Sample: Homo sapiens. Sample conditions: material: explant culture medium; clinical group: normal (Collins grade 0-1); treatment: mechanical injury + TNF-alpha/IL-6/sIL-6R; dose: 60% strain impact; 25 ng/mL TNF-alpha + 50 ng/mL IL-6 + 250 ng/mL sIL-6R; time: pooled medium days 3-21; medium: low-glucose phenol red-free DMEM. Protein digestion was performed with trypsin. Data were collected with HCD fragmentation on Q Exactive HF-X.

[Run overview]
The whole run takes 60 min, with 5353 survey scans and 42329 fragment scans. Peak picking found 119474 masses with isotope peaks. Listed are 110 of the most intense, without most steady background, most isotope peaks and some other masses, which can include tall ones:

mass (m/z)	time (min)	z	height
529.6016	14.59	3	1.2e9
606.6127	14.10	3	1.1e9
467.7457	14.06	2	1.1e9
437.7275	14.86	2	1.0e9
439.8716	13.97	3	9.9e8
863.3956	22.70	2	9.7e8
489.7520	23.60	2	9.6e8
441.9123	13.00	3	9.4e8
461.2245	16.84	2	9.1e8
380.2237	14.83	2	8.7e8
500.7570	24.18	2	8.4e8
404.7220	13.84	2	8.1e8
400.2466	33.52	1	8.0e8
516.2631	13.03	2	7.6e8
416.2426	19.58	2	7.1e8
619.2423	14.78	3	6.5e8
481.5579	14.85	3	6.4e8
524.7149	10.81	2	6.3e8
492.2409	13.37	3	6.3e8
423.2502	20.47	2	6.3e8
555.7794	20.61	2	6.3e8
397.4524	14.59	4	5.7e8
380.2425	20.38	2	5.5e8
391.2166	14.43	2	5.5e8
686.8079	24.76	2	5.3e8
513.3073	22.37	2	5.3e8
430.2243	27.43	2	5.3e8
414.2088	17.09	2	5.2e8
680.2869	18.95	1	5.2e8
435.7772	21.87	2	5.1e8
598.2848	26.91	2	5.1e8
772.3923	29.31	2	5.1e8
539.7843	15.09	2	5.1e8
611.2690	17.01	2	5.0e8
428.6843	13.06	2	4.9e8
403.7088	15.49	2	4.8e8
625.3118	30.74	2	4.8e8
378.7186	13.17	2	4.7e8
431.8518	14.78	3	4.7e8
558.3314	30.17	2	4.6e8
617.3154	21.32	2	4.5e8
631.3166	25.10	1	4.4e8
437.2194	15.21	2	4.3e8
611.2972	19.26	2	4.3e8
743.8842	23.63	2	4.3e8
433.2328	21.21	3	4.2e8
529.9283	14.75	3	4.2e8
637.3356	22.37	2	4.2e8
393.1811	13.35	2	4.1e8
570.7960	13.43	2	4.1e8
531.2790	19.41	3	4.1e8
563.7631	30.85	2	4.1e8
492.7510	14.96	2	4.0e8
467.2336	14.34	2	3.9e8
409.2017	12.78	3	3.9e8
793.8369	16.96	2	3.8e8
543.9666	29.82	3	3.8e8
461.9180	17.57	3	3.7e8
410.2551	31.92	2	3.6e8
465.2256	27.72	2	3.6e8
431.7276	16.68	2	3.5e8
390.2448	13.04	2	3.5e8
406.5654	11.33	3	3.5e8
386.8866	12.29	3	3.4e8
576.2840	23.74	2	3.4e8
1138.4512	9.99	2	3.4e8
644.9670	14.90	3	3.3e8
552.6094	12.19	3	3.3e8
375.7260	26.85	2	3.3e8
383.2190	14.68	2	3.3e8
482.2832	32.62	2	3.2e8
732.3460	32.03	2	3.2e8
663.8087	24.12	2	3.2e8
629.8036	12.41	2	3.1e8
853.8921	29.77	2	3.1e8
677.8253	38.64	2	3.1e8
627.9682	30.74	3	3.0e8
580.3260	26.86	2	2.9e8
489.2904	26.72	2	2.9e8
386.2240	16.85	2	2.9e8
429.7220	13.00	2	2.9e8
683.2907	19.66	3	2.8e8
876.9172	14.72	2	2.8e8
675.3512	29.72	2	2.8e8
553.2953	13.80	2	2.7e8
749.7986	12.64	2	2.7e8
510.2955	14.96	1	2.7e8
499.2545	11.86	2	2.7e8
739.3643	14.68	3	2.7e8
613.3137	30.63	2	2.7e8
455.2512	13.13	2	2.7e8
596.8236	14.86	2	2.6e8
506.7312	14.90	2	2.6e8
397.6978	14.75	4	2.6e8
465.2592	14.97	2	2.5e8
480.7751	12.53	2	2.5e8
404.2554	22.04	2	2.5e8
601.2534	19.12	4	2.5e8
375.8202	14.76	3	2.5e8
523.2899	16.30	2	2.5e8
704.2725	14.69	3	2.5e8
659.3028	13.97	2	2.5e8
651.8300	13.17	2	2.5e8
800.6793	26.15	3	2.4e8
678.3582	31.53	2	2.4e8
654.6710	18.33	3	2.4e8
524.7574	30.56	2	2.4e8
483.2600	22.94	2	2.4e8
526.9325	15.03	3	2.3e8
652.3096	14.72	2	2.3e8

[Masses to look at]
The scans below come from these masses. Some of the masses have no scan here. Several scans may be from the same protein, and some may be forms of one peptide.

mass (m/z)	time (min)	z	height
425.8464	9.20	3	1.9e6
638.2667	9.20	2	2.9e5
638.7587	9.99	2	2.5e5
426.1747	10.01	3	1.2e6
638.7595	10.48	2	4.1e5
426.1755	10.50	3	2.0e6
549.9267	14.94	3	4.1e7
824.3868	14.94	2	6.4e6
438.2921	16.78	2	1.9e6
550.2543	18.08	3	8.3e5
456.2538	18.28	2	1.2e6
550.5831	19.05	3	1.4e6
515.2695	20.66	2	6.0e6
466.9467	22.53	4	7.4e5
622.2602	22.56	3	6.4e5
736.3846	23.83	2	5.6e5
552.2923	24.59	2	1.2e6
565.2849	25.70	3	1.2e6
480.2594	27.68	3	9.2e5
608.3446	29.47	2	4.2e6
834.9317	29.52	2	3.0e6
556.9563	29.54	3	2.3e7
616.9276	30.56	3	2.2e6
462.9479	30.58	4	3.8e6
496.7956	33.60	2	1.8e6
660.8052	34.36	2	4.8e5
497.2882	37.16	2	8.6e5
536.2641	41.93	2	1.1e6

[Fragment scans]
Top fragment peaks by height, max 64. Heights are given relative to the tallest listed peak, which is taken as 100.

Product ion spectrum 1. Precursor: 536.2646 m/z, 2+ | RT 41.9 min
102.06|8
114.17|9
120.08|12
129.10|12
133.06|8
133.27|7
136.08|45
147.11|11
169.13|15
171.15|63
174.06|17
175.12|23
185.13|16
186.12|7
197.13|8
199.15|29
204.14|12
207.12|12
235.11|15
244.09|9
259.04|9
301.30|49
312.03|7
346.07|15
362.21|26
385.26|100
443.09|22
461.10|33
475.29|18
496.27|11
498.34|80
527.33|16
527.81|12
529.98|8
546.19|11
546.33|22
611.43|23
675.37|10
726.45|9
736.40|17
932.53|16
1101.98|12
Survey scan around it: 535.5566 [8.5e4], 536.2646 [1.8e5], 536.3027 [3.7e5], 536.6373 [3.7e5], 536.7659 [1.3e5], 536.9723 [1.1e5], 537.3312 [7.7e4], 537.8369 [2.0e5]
Fragment annotation:
y1	175.12
y3	385.26
y4	498.34
y5	611.43
y6	726.45
b2	259.04
b3	346.07
b4	461.10
b4-H2O	443.09
Interpretation: C[+39.9949]DSDILPLR
Certainty: 75%
Runners-up: none of these [25%]

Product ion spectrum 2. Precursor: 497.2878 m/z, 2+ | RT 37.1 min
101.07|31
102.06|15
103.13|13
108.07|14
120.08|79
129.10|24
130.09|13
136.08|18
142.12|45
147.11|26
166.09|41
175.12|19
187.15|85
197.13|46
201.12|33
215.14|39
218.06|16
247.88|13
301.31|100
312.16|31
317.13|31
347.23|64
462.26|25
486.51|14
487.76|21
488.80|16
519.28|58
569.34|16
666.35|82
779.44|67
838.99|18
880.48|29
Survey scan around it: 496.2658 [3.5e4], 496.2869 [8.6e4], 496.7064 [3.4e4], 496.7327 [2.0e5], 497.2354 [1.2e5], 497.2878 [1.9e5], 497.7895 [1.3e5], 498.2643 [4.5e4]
Fragment annotation:
y1	147.11
y3	347.23
y4	462.26
y5	519.28
y6	666.35
y7	779.44
y8	880.48
b2	215.14
y1-H2O	129.10
y1-NH3	130.09
b2-H2O	197.13
a2	187.15
internal SL	201.12
imm. F	120.08
Interpretation: LTLFGN[+0.9840]SLK
Certainty: 98%
Runners-up: n/a

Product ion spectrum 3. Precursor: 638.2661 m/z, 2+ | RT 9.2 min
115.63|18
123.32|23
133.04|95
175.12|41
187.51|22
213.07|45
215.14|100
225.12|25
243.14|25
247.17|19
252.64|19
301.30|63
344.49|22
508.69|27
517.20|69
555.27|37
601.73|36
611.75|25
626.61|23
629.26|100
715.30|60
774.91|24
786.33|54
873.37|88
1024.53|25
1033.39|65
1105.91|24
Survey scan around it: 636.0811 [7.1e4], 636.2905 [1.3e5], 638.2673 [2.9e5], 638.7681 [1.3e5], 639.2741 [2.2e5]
Fragment annotation:
y1	175.12
y4	555.27
y5	715.30
y6	786.33
y7	873.37
y8	1033.39
y8^2	517.20
b2	243.14
y8-NH3^2	508.69
b2-H2O	225.12
a2	215.14
precursor-H2O^2	629.26
imm. C(cam)	133.04
Interpretation: ELC[+57.0215]SAC[+57.0215]HNER
Certainty: 99%
Runners-up: n/a

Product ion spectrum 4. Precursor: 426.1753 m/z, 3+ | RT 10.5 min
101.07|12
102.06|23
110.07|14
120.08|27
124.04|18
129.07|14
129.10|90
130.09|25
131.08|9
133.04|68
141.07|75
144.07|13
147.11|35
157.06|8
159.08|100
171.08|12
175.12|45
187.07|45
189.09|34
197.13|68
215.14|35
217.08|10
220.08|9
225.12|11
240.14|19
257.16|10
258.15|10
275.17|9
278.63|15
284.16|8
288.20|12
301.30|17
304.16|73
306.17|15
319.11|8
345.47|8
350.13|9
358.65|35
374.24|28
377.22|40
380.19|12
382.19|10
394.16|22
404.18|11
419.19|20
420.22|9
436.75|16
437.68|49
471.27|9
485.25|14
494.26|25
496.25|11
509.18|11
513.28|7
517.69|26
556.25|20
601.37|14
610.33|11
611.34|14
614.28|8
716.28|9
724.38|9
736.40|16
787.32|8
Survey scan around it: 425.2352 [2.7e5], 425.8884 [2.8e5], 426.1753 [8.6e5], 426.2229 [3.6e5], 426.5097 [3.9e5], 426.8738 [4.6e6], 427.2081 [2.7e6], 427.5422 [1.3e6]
Against scan 3, the neutral mass is about 0.99 Da heavier. The peaks in common include scan 3's y1. Moved by the same mass, divided by the ion's charge: that scan's y4 to 556.25, y5 to 716.28, y6 to 787.32, y8^2 to 517.69.
Fragment annotation:
y1	175.12
y2	304.16
y3	419.19
y4	556.25
y4^2	278.63
y5	716.28
y5^2	358.65
y6	787.32
y6^2	394.16
y7^2	437.68
y8^2	517.69
y8^3	345.47
y5-NH3^2	350.13
y8-NH3^2	509.18
b2-H2O	225.12
a1	102.06
a2	215.14
internal C[+57.0215]SA	319.11
imm. H	110.07
imm. C(cam)	133.04
Interpretation: ELC[+57.0215]SAC[+57.0215]HN[+0.9840]ER
Certainty: 99%
Runners-up: n/a

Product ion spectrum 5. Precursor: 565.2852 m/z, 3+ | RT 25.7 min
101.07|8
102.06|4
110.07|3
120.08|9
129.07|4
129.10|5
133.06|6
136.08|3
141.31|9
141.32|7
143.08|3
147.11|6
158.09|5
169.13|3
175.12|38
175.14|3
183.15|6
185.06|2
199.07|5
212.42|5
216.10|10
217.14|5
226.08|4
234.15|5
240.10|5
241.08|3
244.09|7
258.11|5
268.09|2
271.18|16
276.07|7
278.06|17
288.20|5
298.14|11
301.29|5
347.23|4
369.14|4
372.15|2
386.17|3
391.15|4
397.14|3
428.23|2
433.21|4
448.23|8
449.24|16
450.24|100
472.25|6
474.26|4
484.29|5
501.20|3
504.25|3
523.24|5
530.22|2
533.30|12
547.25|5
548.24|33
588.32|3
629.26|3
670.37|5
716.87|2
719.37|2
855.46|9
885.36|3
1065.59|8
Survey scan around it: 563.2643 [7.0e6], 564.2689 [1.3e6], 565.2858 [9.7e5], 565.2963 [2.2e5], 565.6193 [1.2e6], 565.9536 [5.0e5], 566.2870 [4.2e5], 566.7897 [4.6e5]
Fragment annotation:
y1	147.11
y2	234.15
y3	347.23
y4	484.29
y5	670.37
y7	855.46
y7^2	428.23
y9	1065.59
y9^2	533.30
b2	244.09
b3	372.15
b4	501.20
b5	629.26
y1-H2O	129.10
y10-H2O^2	588.32
b2-H2O	226.08
a2	216.10
imm. Q	101.07
imm. E	102.06
imm. H	110.07
Interpretation: NEQEQPLGQWHLSK
Certainty: 99%
Runners-up: n/a

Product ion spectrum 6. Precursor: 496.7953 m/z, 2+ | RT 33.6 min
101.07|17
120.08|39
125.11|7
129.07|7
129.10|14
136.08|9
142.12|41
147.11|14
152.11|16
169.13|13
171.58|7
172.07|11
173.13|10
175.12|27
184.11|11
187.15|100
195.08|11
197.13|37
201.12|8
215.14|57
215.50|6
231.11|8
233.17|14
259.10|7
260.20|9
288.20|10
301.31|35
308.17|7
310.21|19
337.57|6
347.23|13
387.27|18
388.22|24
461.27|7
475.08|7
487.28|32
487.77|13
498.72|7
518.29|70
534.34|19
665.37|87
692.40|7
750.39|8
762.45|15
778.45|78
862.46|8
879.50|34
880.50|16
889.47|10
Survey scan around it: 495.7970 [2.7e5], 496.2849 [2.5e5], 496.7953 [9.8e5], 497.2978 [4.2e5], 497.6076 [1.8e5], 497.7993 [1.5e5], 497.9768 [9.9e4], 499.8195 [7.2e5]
Relative to scan 2, the neutral mass is about 0.99 Da lighter. The peaks in common include that scan's b2, y1 and y3. Moved by the same mass: scan 2's y4 to 461.27, y5 to 518.29, y6 to 665.37, y7 to 778.45, y8 to 879.50.
Fragment annotation:
y1	147.11
y2	260.20
y3	347.23
y4	461.27
y5	518.29
y6	665.37
y7	778.45
y8	879.50
b2	215.14
y1-H2O	129.10
y8-NH3	862.46
b2-H2O	197.13
b3-H2O	310.21
a2	187.15
internal GN	172.07
internal SL-CO	173.13
internal SL	201.12
imm. F	120.08
Interpretation: LTLFGNSLK
Certainty: 99%
Runners-up: n/a

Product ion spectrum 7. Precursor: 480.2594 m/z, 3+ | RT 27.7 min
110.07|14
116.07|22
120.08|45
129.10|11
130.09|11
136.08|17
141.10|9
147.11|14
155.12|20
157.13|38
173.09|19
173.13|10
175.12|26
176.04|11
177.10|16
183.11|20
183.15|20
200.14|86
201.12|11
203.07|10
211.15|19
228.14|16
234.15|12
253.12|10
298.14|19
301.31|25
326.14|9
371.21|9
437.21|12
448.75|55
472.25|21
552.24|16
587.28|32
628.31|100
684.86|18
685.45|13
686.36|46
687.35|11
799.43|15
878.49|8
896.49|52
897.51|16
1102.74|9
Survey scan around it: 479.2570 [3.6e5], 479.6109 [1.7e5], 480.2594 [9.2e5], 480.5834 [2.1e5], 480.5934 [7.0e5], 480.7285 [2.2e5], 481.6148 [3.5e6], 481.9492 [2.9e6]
Fragment annotation:
y1	147.11
y2	234.15
y3	371.21
y4	472.25
y5	587.28
y6	686.36
y7	799.43
y8	896.49
y8^2	448.75
b2	228.14
y1-H2O	129.10
y1-NH3	130.09
y3-H2O^2	177.10
y8-H2O	878.49
b3-NH3	326.14
a2	200.14
internal SL-CO	173.13
internal SL-H2O	183.11
internal LP-CO	183.15
internal SL	201.12
internal DS	203.07
internal LP	211.15
imm. H	110.07
Interpretation: NLDSLPLVDTHSK
Certainty: 99%
Runners-up: n/a

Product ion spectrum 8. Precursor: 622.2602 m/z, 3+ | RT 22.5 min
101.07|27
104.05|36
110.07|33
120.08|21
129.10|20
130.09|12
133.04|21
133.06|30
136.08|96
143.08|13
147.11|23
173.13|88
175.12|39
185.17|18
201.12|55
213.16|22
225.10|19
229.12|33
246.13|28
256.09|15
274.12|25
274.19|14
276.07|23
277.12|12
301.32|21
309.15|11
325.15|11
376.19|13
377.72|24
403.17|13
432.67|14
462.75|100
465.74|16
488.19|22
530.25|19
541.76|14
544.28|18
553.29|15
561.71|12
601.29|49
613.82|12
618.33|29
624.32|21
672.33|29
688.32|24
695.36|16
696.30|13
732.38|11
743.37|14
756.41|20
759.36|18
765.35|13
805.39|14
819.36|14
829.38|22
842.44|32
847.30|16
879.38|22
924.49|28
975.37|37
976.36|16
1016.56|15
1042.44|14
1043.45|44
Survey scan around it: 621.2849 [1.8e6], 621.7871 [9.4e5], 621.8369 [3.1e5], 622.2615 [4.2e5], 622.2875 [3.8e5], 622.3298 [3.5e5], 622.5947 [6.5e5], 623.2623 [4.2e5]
Fragment annotation:
y1	175.12
y4	530.25
y5	601.29
y6	672.33
y7	743.37
b2	276.07
b7	847.30
b8	975.37
b8^2	488.19
b9^2	561.71
imm. Q	101.07
imm. M	104.05
imm. H	110.07
imm. F	120.08
imm. C(cam)	133.04
Interpretation: DC[+57.0215]ASHFEQM[+15.9949]AAASMHR
Certainty: 98%
Runners-up: n/a

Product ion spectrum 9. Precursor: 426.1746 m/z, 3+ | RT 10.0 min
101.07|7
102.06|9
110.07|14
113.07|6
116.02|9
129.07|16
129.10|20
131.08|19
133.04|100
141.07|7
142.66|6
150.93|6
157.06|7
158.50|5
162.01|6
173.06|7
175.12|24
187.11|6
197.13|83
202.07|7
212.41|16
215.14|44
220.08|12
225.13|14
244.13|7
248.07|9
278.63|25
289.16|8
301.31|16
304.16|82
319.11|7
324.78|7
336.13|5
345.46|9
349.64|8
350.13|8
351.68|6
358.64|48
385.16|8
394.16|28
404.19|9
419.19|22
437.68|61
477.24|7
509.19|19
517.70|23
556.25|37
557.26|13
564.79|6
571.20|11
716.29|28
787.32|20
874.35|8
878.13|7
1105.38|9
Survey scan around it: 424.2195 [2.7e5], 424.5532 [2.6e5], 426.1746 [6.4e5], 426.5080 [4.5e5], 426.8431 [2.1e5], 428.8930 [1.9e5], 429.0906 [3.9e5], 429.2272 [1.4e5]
The same precursor as scan 4 and at about the same time. Shared peaks include scan 4's y4^2, y5, y5^2, y6, y6^2, y7^2, y8^2 and y8^3.
Fragment annotation:
y1	175.12
y2	304.16
y3	419.19
y4	556.25
y4^2	278.63
y5	716.29
y5^2	358.64
y6	787.32
y6^2	394.16
y7	874.35
y7^2	437.68
y8^2	517.70
y8^3	345.46
y5-H2O^2	349.64
y5-NH3^2	350.13
y8-NH3^2	509.19
b2-H2O	225.13
b3-H2O	385.16
a1	102.06
a2	215.14
internal C[+57.0215]S-CO	220.08
internal C[+57.0215]S	248.07
internal C[+57.0215]SA	319.11
imm. H	110.07
imm. C(cam)	133.04
Interpretation: ELC[+57.0215]SAC[+57.0215]HN[+0.9840]ER
Certainty: 99%
Runners-up: n/a

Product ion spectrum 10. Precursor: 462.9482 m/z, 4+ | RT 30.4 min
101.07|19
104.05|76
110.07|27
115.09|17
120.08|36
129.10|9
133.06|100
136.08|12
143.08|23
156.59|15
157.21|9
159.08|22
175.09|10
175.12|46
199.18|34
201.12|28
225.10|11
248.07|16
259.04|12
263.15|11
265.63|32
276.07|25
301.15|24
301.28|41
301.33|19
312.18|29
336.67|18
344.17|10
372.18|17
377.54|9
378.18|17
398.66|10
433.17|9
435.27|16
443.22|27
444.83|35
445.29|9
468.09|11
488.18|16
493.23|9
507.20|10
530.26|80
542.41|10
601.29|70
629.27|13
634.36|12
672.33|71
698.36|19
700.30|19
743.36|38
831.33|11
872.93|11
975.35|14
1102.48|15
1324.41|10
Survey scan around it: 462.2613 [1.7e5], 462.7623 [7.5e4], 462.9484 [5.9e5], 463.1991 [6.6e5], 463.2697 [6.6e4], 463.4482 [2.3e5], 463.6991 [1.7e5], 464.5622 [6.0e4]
Compared with scan 8, this peptide measures about 16.00 Da lighter. Shared peaks include scan 8's b2, b8^2, y1, y4, y5, y6 and y7.
Fragment annotation:
y1	175.12
y2	312.18
y2^2	156.59
y3	443.22
y4	530.26
y4^2	265.63
y5	601.29
y5^2	301.15
y6	672.33
y6^2	336.67
y7	743.36
y7^2	372.18
b2	276.07
b8^2	488.18
a2	248.07
internal AA-CO	115.09
internal AA	143.08
internal AS	159.08
internal SH	225.10
imm. Q	101.07
imm. M	104.05
imm. H	110.07
imm. F	120.08
Interpretation: DC[+57.0215]ASHFEQMAAASMHR
Certainty: 99%
Runners-up: n/a

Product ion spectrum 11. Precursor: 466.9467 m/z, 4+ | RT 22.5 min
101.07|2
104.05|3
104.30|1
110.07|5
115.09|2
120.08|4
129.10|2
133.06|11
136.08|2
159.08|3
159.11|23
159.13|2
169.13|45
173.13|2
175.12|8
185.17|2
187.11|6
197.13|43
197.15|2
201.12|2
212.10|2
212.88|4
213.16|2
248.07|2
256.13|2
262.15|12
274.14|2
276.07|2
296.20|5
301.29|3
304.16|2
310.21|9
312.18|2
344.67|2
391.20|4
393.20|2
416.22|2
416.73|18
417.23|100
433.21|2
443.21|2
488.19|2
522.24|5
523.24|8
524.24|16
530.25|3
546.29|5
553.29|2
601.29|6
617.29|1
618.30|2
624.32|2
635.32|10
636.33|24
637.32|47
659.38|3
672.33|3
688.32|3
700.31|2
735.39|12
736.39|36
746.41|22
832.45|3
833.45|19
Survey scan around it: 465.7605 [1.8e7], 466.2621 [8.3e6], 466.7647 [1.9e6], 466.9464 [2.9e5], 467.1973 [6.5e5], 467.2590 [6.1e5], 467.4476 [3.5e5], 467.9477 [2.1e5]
The same neutral mass as scan 8, at another charge and at about the same time. Shared peaks include that scan's b2, b8^2, y1, y4, y5 and y6.
Fragment annotation:
y1	175.12
y2	312.18
y3	443.21
y4	530.25
y5	601.29
y6	672.33
b2	276.07
b8^2	488.19
a2	248.07
imm. Q	101.07
imm. M	104.05
imm. H	110.07
imm. F	120.08
Interpretation: DC[+57.0215]ASHFEQM[+15.9949]AAASMHR
Certainty: 85%
Runners-up: DC[+57.0215]ASHFEQMAAASM[+15.9949]HR [5%]
The peaks do not settle the modification site.

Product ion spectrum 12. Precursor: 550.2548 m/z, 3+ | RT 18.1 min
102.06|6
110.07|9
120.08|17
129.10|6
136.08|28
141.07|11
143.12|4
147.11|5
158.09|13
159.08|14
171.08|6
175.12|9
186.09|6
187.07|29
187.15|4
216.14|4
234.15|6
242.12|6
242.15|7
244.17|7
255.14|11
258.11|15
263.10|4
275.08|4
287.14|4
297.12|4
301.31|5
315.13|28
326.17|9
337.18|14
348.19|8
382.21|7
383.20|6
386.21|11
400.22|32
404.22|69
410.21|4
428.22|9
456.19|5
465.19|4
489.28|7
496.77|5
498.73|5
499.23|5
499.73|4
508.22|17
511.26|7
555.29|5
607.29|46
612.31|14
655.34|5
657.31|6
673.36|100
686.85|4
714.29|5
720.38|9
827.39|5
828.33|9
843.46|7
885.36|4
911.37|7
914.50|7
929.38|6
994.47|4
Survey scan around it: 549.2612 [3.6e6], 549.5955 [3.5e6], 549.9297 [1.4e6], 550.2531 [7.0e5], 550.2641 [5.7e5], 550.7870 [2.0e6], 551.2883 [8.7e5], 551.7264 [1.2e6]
Fragment annotation:
y1	147.11
y2	234.15
y3	348.19
y4	508.22
y5	607.29
y6	720.38
b2	263.10
b7	714.29
b8	828.33
b9	929.38
b9^2	465.19
y1-H2O	129.10
y2-H2O	216.14
b9-H2O	911.37
b9-H2O^2	456.19
internal ANT	287.14
internal ANTI	400.22
imm. H	110.07
imm. F	120.08
Interpretation: FN[+0.9840]AHGDANTIVC[+57.0215]NSK
Certainty: 95%
Runners-up: n/a

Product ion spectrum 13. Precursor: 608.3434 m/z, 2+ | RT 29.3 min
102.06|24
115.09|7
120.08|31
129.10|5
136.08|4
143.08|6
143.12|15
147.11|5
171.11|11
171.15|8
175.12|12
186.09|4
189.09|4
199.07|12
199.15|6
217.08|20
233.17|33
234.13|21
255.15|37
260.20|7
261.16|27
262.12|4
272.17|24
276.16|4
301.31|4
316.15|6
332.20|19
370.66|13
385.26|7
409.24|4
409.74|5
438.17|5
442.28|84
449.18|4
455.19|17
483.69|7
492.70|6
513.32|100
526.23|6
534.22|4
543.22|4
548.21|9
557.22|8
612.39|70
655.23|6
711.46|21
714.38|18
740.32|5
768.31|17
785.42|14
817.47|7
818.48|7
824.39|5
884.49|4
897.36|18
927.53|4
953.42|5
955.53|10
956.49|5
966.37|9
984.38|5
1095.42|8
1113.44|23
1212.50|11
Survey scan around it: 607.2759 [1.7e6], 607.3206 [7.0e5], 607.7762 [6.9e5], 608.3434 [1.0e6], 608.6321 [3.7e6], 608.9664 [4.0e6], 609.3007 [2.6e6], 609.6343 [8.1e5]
Fragment annotation: none
Interpretation: unknown
Part of the spectrum fits: GQDHC[+57.0215]GIESEVVAGIPR [z=3] - y1 175.12, b2 186.09, y2 272.17, y3 385.26, b4 438.17, y4 442.28, y5 513.32, y6 612.39, b6 655.23, b7 768.31, b8 897.36, y9 927.53, b9 984.38, b11 1212.50

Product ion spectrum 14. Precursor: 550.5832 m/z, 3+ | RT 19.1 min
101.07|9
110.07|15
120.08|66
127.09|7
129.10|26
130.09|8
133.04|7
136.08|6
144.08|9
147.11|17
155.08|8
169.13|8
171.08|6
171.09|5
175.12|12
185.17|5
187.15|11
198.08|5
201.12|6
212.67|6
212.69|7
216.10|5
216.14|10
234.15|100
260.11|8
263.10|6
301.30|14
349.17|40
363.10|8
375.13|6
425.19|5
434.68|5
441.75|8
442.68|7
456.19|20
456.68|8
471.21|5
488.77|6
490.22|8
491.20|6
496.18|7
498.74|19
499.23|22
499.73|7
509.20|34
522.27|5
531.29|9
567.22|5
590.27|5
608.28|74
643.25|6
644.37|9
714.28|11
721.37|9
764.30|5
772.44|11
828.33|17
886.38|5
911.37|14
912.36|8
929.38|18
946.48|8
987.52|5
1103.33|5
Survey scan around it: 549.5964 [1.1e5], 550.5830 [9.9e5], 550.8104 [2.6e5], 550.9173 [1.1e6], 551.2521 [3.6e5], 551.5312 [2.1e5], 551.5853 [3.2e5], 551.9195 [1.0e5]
Compared with scan 12, this peptide measures about 0.99 Da heavier. Shared peaks include that scan's b2, b7, b8, b9, y1 and y2. Shifted by that mass: that scan's y3 to 349.17, y4 to 509.20, y5 to 608.28, y6 to 721.37.
Fragment annotation:
y1	147.11
y2	234.15
y3	349.17
y4	509.20
y5	608.28
y6	721.37
y11^2	590.27
b2	263.10
b4	471.21
b6	643.25
b7	714.28
b8	828.33
b9	929.38
y1-H2O	129.10
y1-NH3	130.09
y2-H2O	216.14
y4-H2O	491.20
b9-H2O	911.37
b9-NH3	912.36
b9-H2O^2	456.19
b9-NH3^2	456.68
internal NT	216.10
internal VC[+57.0215]	260.11
internal C[+57.0215]N[+0.9840]S	363.10
imm. H	110.07
imm. F	120.08
imm. C(cam)	133.04
Interpretation: FN[+0.9840]AHGDANTIVC[+57.0215]N[+0.9840]SK
Certainty: 95%
Runners-up: n/a

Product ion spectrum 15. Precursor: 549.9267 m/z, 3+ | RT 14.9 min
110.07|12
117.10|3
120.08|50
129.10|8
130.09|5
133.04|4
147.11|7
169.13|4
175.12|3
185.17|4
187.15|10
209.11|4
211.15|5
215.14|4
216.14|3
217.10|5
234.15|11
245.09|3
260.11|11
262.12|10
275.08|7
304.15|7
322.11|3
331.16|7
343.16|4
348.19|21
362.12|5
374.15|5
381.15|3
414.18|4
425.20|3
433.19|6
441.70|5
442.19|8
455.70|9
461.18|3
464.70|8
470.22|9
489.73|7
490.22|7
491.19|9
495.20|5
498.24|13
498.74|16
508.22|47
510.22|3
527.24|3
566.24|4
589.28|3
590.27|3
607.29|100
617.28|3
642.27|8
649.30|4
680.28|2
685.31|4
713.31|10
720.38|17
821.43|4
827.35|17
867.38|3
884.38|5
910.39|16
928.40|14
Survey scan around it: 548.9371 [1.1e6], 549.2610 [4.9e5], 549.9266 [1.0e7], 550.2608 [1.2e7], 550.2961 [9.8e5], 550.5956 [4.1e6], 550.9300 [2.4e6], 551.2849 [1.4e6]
Compared with scan 12, this peptide measures about 0.98 Da lighter. Shared peaks include that scan's y1, y2, y3, y4, y5 and y6. Shifted by that mass, divided by the ion's charge: scan 12's b2 to 262.12, b7 to 713.31, b8 to 827.35, b9 to 928.40, b9^2 to 464.70.
Fragment annotation:
y1	147.11
y2	234.15
y3	348.19
y4	508.22
y5	607.29
y5^2	304.15
y6	720.38
b2	262.12
b4	470.22
b5	527.24
b6	642.27
b7	713.31
b8	827.35
b8^2	414.18
b9	928.40
b9^2	464.70
y1-H2O	129.10
y1-NH3	130.09
y2-H2O	216.14
y3-NH3	331.16
y4-NH3	491.19
y5-H2O	589.28
y5-NH3	590.27
y13-NH3^2	685.31
b2-NH3	245.09
b9-H2O	910.39
b9-H2O^2	455.70
internal TI-CO	187.15
internal AH	209.11
internal TI	215.14
internal VC[+57.0215]	260.11
internal C[+57.0215]N	275.08
internal C[+57.0215]NS	362.12
internal VC[+57.0215]N	374.15
internal AHGD	381.15
internal VC[+57.0215]NS	461.18
imm. H	110.07
imm. F	120.08
imm. C(cam)	133.04
Interpretation: FNAHGDANTIVC[+57.0215]NSK
Certainty: 99%
Runners-up: n/a

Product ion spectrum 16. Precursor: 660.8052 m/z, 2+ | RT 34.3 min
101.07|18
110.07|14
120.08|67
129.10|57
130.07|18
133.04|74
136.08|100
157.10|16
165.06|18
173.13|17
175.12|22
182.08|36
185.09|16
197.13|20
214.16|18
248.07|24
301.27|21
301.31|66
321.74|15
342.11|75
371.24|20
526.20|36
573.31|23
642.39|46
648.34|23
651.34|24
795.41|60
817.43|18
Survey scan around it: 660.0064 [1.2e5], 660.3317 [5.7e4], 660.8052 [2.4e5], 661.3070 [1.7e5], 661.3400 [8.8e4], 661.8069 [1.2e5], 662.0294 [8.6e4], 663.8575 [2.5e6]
Fragment annotation:
y1	182.08
y2	342.11
y4	526.20
b6	648.34
b7	795.41
internal GV-CO	129.10
internal GV	157.10
internal PS	185.09
internal SC[+57.0215]	248.07
imm. F	120.08
imm. C(cam)	133.04
imm. Y	136.08
Interpretation: KFGVTDFPSC[+57.0215]Y
Certainty: 90%
Runners-up: n/a

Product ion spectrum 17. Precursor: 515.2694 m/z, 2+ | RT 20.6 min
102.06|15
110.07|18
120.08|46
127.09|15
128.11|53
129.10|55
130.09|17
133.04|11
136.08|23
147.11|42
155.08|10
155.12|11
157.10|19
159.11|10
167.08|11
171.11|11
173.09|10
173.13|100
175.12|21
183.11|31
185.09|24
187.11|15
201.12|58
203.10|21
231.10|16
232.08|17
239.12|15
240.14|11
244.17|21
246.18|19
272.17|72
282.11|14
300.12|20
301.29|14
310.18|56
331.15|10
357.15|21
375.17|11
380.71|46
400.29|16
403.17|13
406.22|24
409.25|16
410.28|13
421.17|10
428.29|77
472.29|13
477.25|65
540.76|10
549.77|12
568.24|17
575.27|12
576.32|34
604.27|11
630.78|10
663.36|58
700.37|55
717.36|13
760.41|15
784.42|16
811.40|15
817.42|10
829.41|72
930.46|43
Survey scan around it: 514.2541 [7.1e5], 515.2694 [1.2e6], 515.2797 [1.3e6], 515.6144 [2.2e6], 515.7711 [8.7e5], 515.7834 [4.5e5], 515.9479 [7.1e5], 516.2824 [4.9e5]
Fragment annotation:
y1	147.11
y2	310.18
y3	409.25
y6	700.37
y7	829.41
y8	930.46
b2	201.12
y1-H2O	129.10
y1-NH3	130.09
y7-H2O	811.40
b2-H2O	183.11
a2	173.13
internal EGSF	421.17
imm. E	102.06
imm. F	120.08
imm. Y	136.08
Interpretation: VTEGSFVYK
Certainty: 99%
Runners-up: n/a

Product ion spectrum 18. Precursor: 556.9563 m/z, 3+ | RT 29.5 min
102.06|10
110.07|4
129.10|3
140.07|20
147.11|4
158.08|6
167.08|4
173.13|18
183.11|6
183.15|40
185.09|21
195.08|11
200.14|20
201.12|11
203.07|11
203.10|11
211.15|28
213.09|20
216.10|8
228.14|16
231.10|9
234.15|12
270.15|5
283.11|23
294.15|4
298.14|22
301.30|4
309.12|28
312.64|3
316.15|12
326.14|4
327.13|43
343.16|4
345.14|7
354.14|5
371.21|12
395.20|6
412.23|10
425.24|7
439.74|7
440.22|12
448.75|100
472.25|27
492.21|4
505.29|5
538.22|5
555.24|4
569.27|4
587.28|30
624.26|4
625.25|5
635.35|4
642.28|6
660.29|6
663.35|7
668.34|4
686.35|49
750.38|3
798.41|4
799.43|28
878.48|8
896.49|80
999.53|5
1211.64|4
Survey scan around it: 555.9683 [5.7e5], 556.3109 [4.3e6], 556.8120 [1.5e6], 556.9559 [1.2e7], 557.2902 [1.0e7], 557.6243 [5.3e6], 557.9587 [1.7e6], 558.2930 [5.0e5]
Against scan 7, the neutral mass is about 230.09 Da heavier. Shared peaks include that scan's y2, y3, y4, y5, y6, y7, y8 and y8^2.
Fragment annotation:
y1	147.11
y2	234.15
y3	371.21
y4	472.25
y5	587.28
y5^2	294.15
y6	686.35
y7	799.43
y8	896.49
y8^2	448.75
y9^2	505.29
y11	1211.64
b2	231.10
b3	345.14
b6	660.29
y1-H2O	129.10
y5-H2O	569.27
y6-H2O	668.34
y8-H2O	878.48
y8-H2O^2	439.74
b2-H2O	213.09
b3-H2O	327.13
b4-H2O	440.22
b5-H2O	555.24
b6-H2O	642.28
a1	102.06
a2	203.10
internal SL-CO	173.13
internal SL-H2O	183.11
internal LP-CO	183.15
internal NL-CO	200.14
internal SL	201.12
internal DS	203.07
internal LP	211.15
internal TN	216.10
internal NL	228.14
internal LDS-H2O	298.14
internal LDS	316.15
internal NLD	343.16
internal DTH	354.14
internal PLVD	425.24
internal PLVDTH	663.35
imm. H	110.07
Interpretation: ETNLDSLPLVDTHSK
Certainty: 99%
Runners-up: n/a

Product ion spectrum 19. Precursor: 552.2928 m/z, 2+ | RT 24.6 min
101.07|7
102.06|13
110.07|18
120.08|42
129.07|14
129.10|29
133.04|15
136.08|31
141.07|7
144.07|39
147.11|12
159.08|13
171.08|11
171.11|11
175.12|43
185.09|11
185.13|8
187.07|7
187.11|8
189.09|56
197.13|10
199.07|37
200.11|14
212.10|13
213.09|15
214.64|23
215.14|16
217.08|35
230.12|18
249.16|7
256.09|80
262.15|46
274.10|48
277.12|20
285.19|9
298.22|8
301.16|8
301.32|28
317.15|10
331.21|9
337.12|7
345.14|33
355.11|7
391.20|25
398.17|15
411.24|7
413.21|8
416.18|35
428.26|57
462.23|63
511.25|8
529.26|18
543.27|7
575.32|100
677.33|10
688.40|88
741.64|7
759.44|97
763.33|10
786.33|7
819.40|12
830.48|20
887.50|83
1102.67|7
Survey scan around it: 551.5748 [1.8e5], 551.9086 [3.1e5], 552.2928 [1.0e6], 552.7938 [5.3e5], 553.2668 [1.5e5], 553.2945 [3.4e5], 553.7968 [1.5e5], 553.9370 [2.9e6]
Fragment annotation:
y1	175.12
y2	262.15
y3	391.20
y4	462.23
y5	575.32
y6	688.40
y7	759.44
y8	830.48
y9	887.50
b2	217.08
b3	274.10
b4	345.14
b5	416.18
b6	529.26
b2-H2O	199.07
b3-H2O	256.09
b5-H2O	398.17
b6-H2O	511.25
a2	189.09
a4	317.15
internal GA-CO	101.07
internal GA	129.07
internal TG-H2O	141.07
internal TG	159.08
internal AL	185.13
internal GAA	200.11
internal TGA-H2O	212.10
internal TGA	230.12
internal ALL	298.22
internal TGAA	301.16
imm. E	102.06
Interpretation: DTGAALLAESR
Certainty: 99%
Runners-up: n/a

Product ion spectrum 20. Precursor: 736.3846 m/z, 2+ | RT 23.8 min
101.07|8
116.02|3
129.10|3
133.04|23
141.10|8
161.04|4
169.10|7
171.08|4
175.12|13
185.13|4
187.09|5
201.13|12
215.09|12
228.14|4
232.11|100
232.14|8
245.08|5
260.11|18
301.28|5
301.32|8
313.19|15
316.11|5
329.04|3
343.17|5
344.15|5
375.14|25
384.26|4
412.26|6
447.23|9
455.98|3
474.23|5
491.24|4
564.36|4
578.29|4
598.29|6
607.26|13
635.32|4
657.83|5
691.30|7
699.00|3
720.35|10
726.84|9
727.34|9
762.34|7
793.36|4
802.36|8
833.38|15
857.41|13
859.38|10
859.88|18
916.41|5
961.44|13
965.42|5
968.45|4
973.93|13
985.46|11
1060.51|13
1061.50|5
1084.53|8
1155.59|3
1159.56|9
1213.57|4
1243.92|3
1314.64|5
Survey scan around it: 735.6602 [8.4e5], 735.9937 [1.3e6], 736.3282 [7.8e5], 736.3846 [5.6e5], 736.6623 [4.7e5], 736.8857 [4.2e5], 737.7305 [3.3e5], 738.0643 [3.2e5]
Fragment annotation:
y1	175.12
y6	691.30
y7	762.34
y8	833.38
y9	961.44
y10	1060.51
y11	1159.56
b2	185.13
b3	313.19
b4	412.26
a4	384.26
imm. Q	101.07
imm. C(cam)	133.04
Interpretation: LAQVVQAAC[+57.0215]GPAMR
Certainty: 99%
Runners-up: n/a
Probable co-eluting peptide: C[+57.0215]VDIDEC[+57.0215]TQVQHLC[+57.0215]SQGR [z=3] - y2 232.14, b2 260.11, b3 375.14, y4 447.23, y5 607.26, y6 720.35, y7 857.41, y8 985.46

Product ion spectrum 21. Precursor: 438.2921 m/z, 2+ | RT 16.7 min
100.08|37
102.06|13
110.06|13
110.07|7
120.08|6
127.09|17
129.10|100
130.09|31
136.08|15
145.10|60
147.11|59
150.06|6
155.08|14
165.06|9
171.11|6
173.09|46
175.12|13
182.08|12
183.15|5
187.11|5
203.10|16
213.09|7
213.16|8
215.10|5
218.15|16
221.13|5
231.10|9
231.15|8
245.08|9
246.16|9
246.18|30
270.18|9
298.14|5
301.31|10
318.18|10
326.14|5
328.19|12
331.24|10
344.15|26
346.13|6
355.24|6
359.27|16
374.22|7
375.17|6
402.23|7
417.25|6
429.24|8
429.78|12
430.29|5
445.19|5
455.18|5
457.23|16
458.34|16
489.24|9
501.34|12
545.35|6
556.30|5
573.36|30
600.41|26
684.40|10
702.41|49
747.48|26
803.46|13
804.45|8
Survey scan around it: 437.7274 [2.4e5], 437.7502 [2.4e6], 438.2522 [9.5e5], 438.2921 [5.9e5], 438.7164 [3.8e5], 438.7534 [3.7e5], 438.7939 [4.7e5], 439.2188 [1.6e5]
Fragment annotation:
y1	147.11
y2	218.15
y3	331.24
y5	501.34
y6	600.41
y7	747.48
b5	545.35
y1-H2O	129.10
y1-NH3	130.09
precursor-NH3^2	429.78
internal VAV	270.18
internal FVA	318.18
internal AVLA	355.24
internal FVAV	417.25
imm. F	120.08
Interpretation: KFVAVLAK
Certainty: 99%
Runners-up: n/a
Probable co-eluting peptide: ATEDVLVK [z=2] - b2 173.09, y2 246.18, y3 359.27, y4 458.34, y5 573.36, y6 702.41, y7 803.46

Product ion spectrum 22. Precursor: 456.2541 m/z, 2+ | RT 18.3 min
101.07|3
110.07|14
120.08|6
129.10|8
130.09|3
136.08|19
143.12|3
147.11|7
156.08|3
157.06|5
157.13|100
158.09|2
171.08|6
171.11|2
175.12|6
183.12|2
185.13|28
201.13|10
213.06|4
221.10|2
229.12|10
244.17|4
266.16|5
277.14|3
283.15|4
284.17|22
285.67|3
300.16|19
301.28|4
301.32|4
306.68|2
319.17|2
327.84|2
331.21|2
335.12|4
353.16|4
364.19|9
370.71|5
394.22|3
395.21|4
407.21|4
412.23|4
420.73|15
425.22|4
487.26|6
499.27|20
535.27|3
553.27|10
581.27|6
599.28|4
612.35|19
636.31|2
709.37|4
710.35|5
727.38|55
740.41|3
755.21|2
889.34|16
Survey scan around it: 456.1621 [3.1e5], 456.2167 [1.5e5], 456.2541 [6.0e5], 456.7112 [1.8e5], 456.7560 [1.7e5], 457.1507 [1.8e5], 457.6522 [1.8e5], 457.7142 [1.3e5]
Fragment annotation:
y1	147.11
y2	284.17
y3	412.23
y4	499.27
y5	612.35
y5^2	306.68
y6	727.38
y6^2	364.19
y7^2	420.73
b2	185.13
b3	300.16
y1-H2O	129.10
y1-NH3	130.09
y2-H2O	266.16
y3-H2O	394.22
y3-NH3	395.21
y6-H2O	709.37
y6-NH3	710.35
a2	157.13
internal LS-H2O	183.12
internal LS	201.13
internal LD	229.12
internal SQH	353.16
imm. Q	101.07
imm. H	110.07
Interpretation: ALDLSQHK
Certainty: 99%
Runners-up: n/a

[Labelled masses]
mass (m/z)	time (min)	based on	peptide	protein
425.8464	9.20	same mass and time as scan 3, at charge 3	ELC[+57.0215]SAC[+57.0215]HNER	QSOX1
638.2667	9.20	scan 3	ELC[+57.0215]SAC[+57.0215]HNER	QSOX1
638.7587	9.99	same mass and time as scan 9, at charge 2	ELC[+57.0215]SAC[+57.0215]HN[+0.9840]ER	QSOX1
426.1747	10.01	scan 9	ELC[+57.0215]SAC[+57.0215]HN[+0.9840]ER	QSOX1
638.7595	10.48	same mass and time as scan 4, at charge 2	ELC[+57.0215]SAC[+57.0215]HN[+0.9840]ER	QSOX1
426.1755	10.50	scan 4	ELC[+57.0215]SAC[+57.0215]HN[+0.9840]ER	QSOX1
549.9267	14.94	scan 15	FNAHGDANTIVC[+57.0215]NSK	LGALS1
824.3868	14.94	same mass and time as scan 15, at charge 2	FNAHGDANTIVC[+57.0215]NSK	LGALS1
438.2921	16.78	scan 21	KFVAVLAK	QSOX1
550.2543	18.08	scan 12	FN[+0.9840]AHGDANTIVC[+57.0215]NSK	LGALS1
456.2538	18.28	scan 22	ALDLSQHK	QSOX1
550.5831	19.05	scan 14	FN[+0.9840]AHGDANTIVC[+57.0215]N[+0.9840]SK	LGALS1
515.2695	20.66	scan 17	VTEGSFVYK	GDI2
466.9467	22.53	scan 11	DC[+57.0215]ASHFEQM[+15.9949]AAASMHR (site uncertain)	QSOX1
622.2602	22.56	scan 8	DC[+57.0215]ASHFEQM[+15.9949]AAASMHR	QSOX1
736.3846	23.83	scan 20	LAQVVQAAC[+57.0215]GPAMR	CHST3
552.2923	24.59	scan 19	DTGAALLAESR	QSOX1
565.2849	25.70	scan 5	NEQEQPLGQWHLSK	QSOX1
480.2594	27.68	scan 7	NLDSLPLVDTHSK	VIM
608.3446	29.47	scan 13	unknown	-
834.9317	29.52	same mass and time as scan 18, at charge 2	ETNLDSLPLVDTHSK	VIM
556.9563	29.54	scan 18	ETNLDSLPLVDTHSK	VIM
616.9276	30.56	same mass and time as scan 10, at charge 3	DC[+57.0215]ASHFEQMAAASMHR	QSOX1
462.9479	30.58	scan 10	DC[+57.0215]ASHFEQMAAASMHR	QSOX1
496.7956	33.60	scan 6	LTLFGNSLK	LRRC15
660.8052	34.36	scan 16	KFGVTDFPSC[+57.0215]Y	QSOX1
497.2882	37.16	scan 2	LTLFGN[+0.9840]SLK	LRRC15
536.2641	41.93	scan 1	C[+39.9949]DSDILPLR (uncertain)	LRRC15, if the peptide is right

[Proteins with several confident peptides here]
- Scans 3, 4, 5, 8, 9, 10, 11, 16, 19, 21 and 22: 7 peptides of Sulfhydryl oxidase 1 (QSOX1, O00391). These scans cover residues 204-211, 228-238, 332-339, 451-466, 507-516, 631-644 and 646-656 of its 747 residues.
- Scans 7 and 18: 2 peptides of Vimentin (VIM, P08670). These scans cover residues 425-439 of its 466 residues.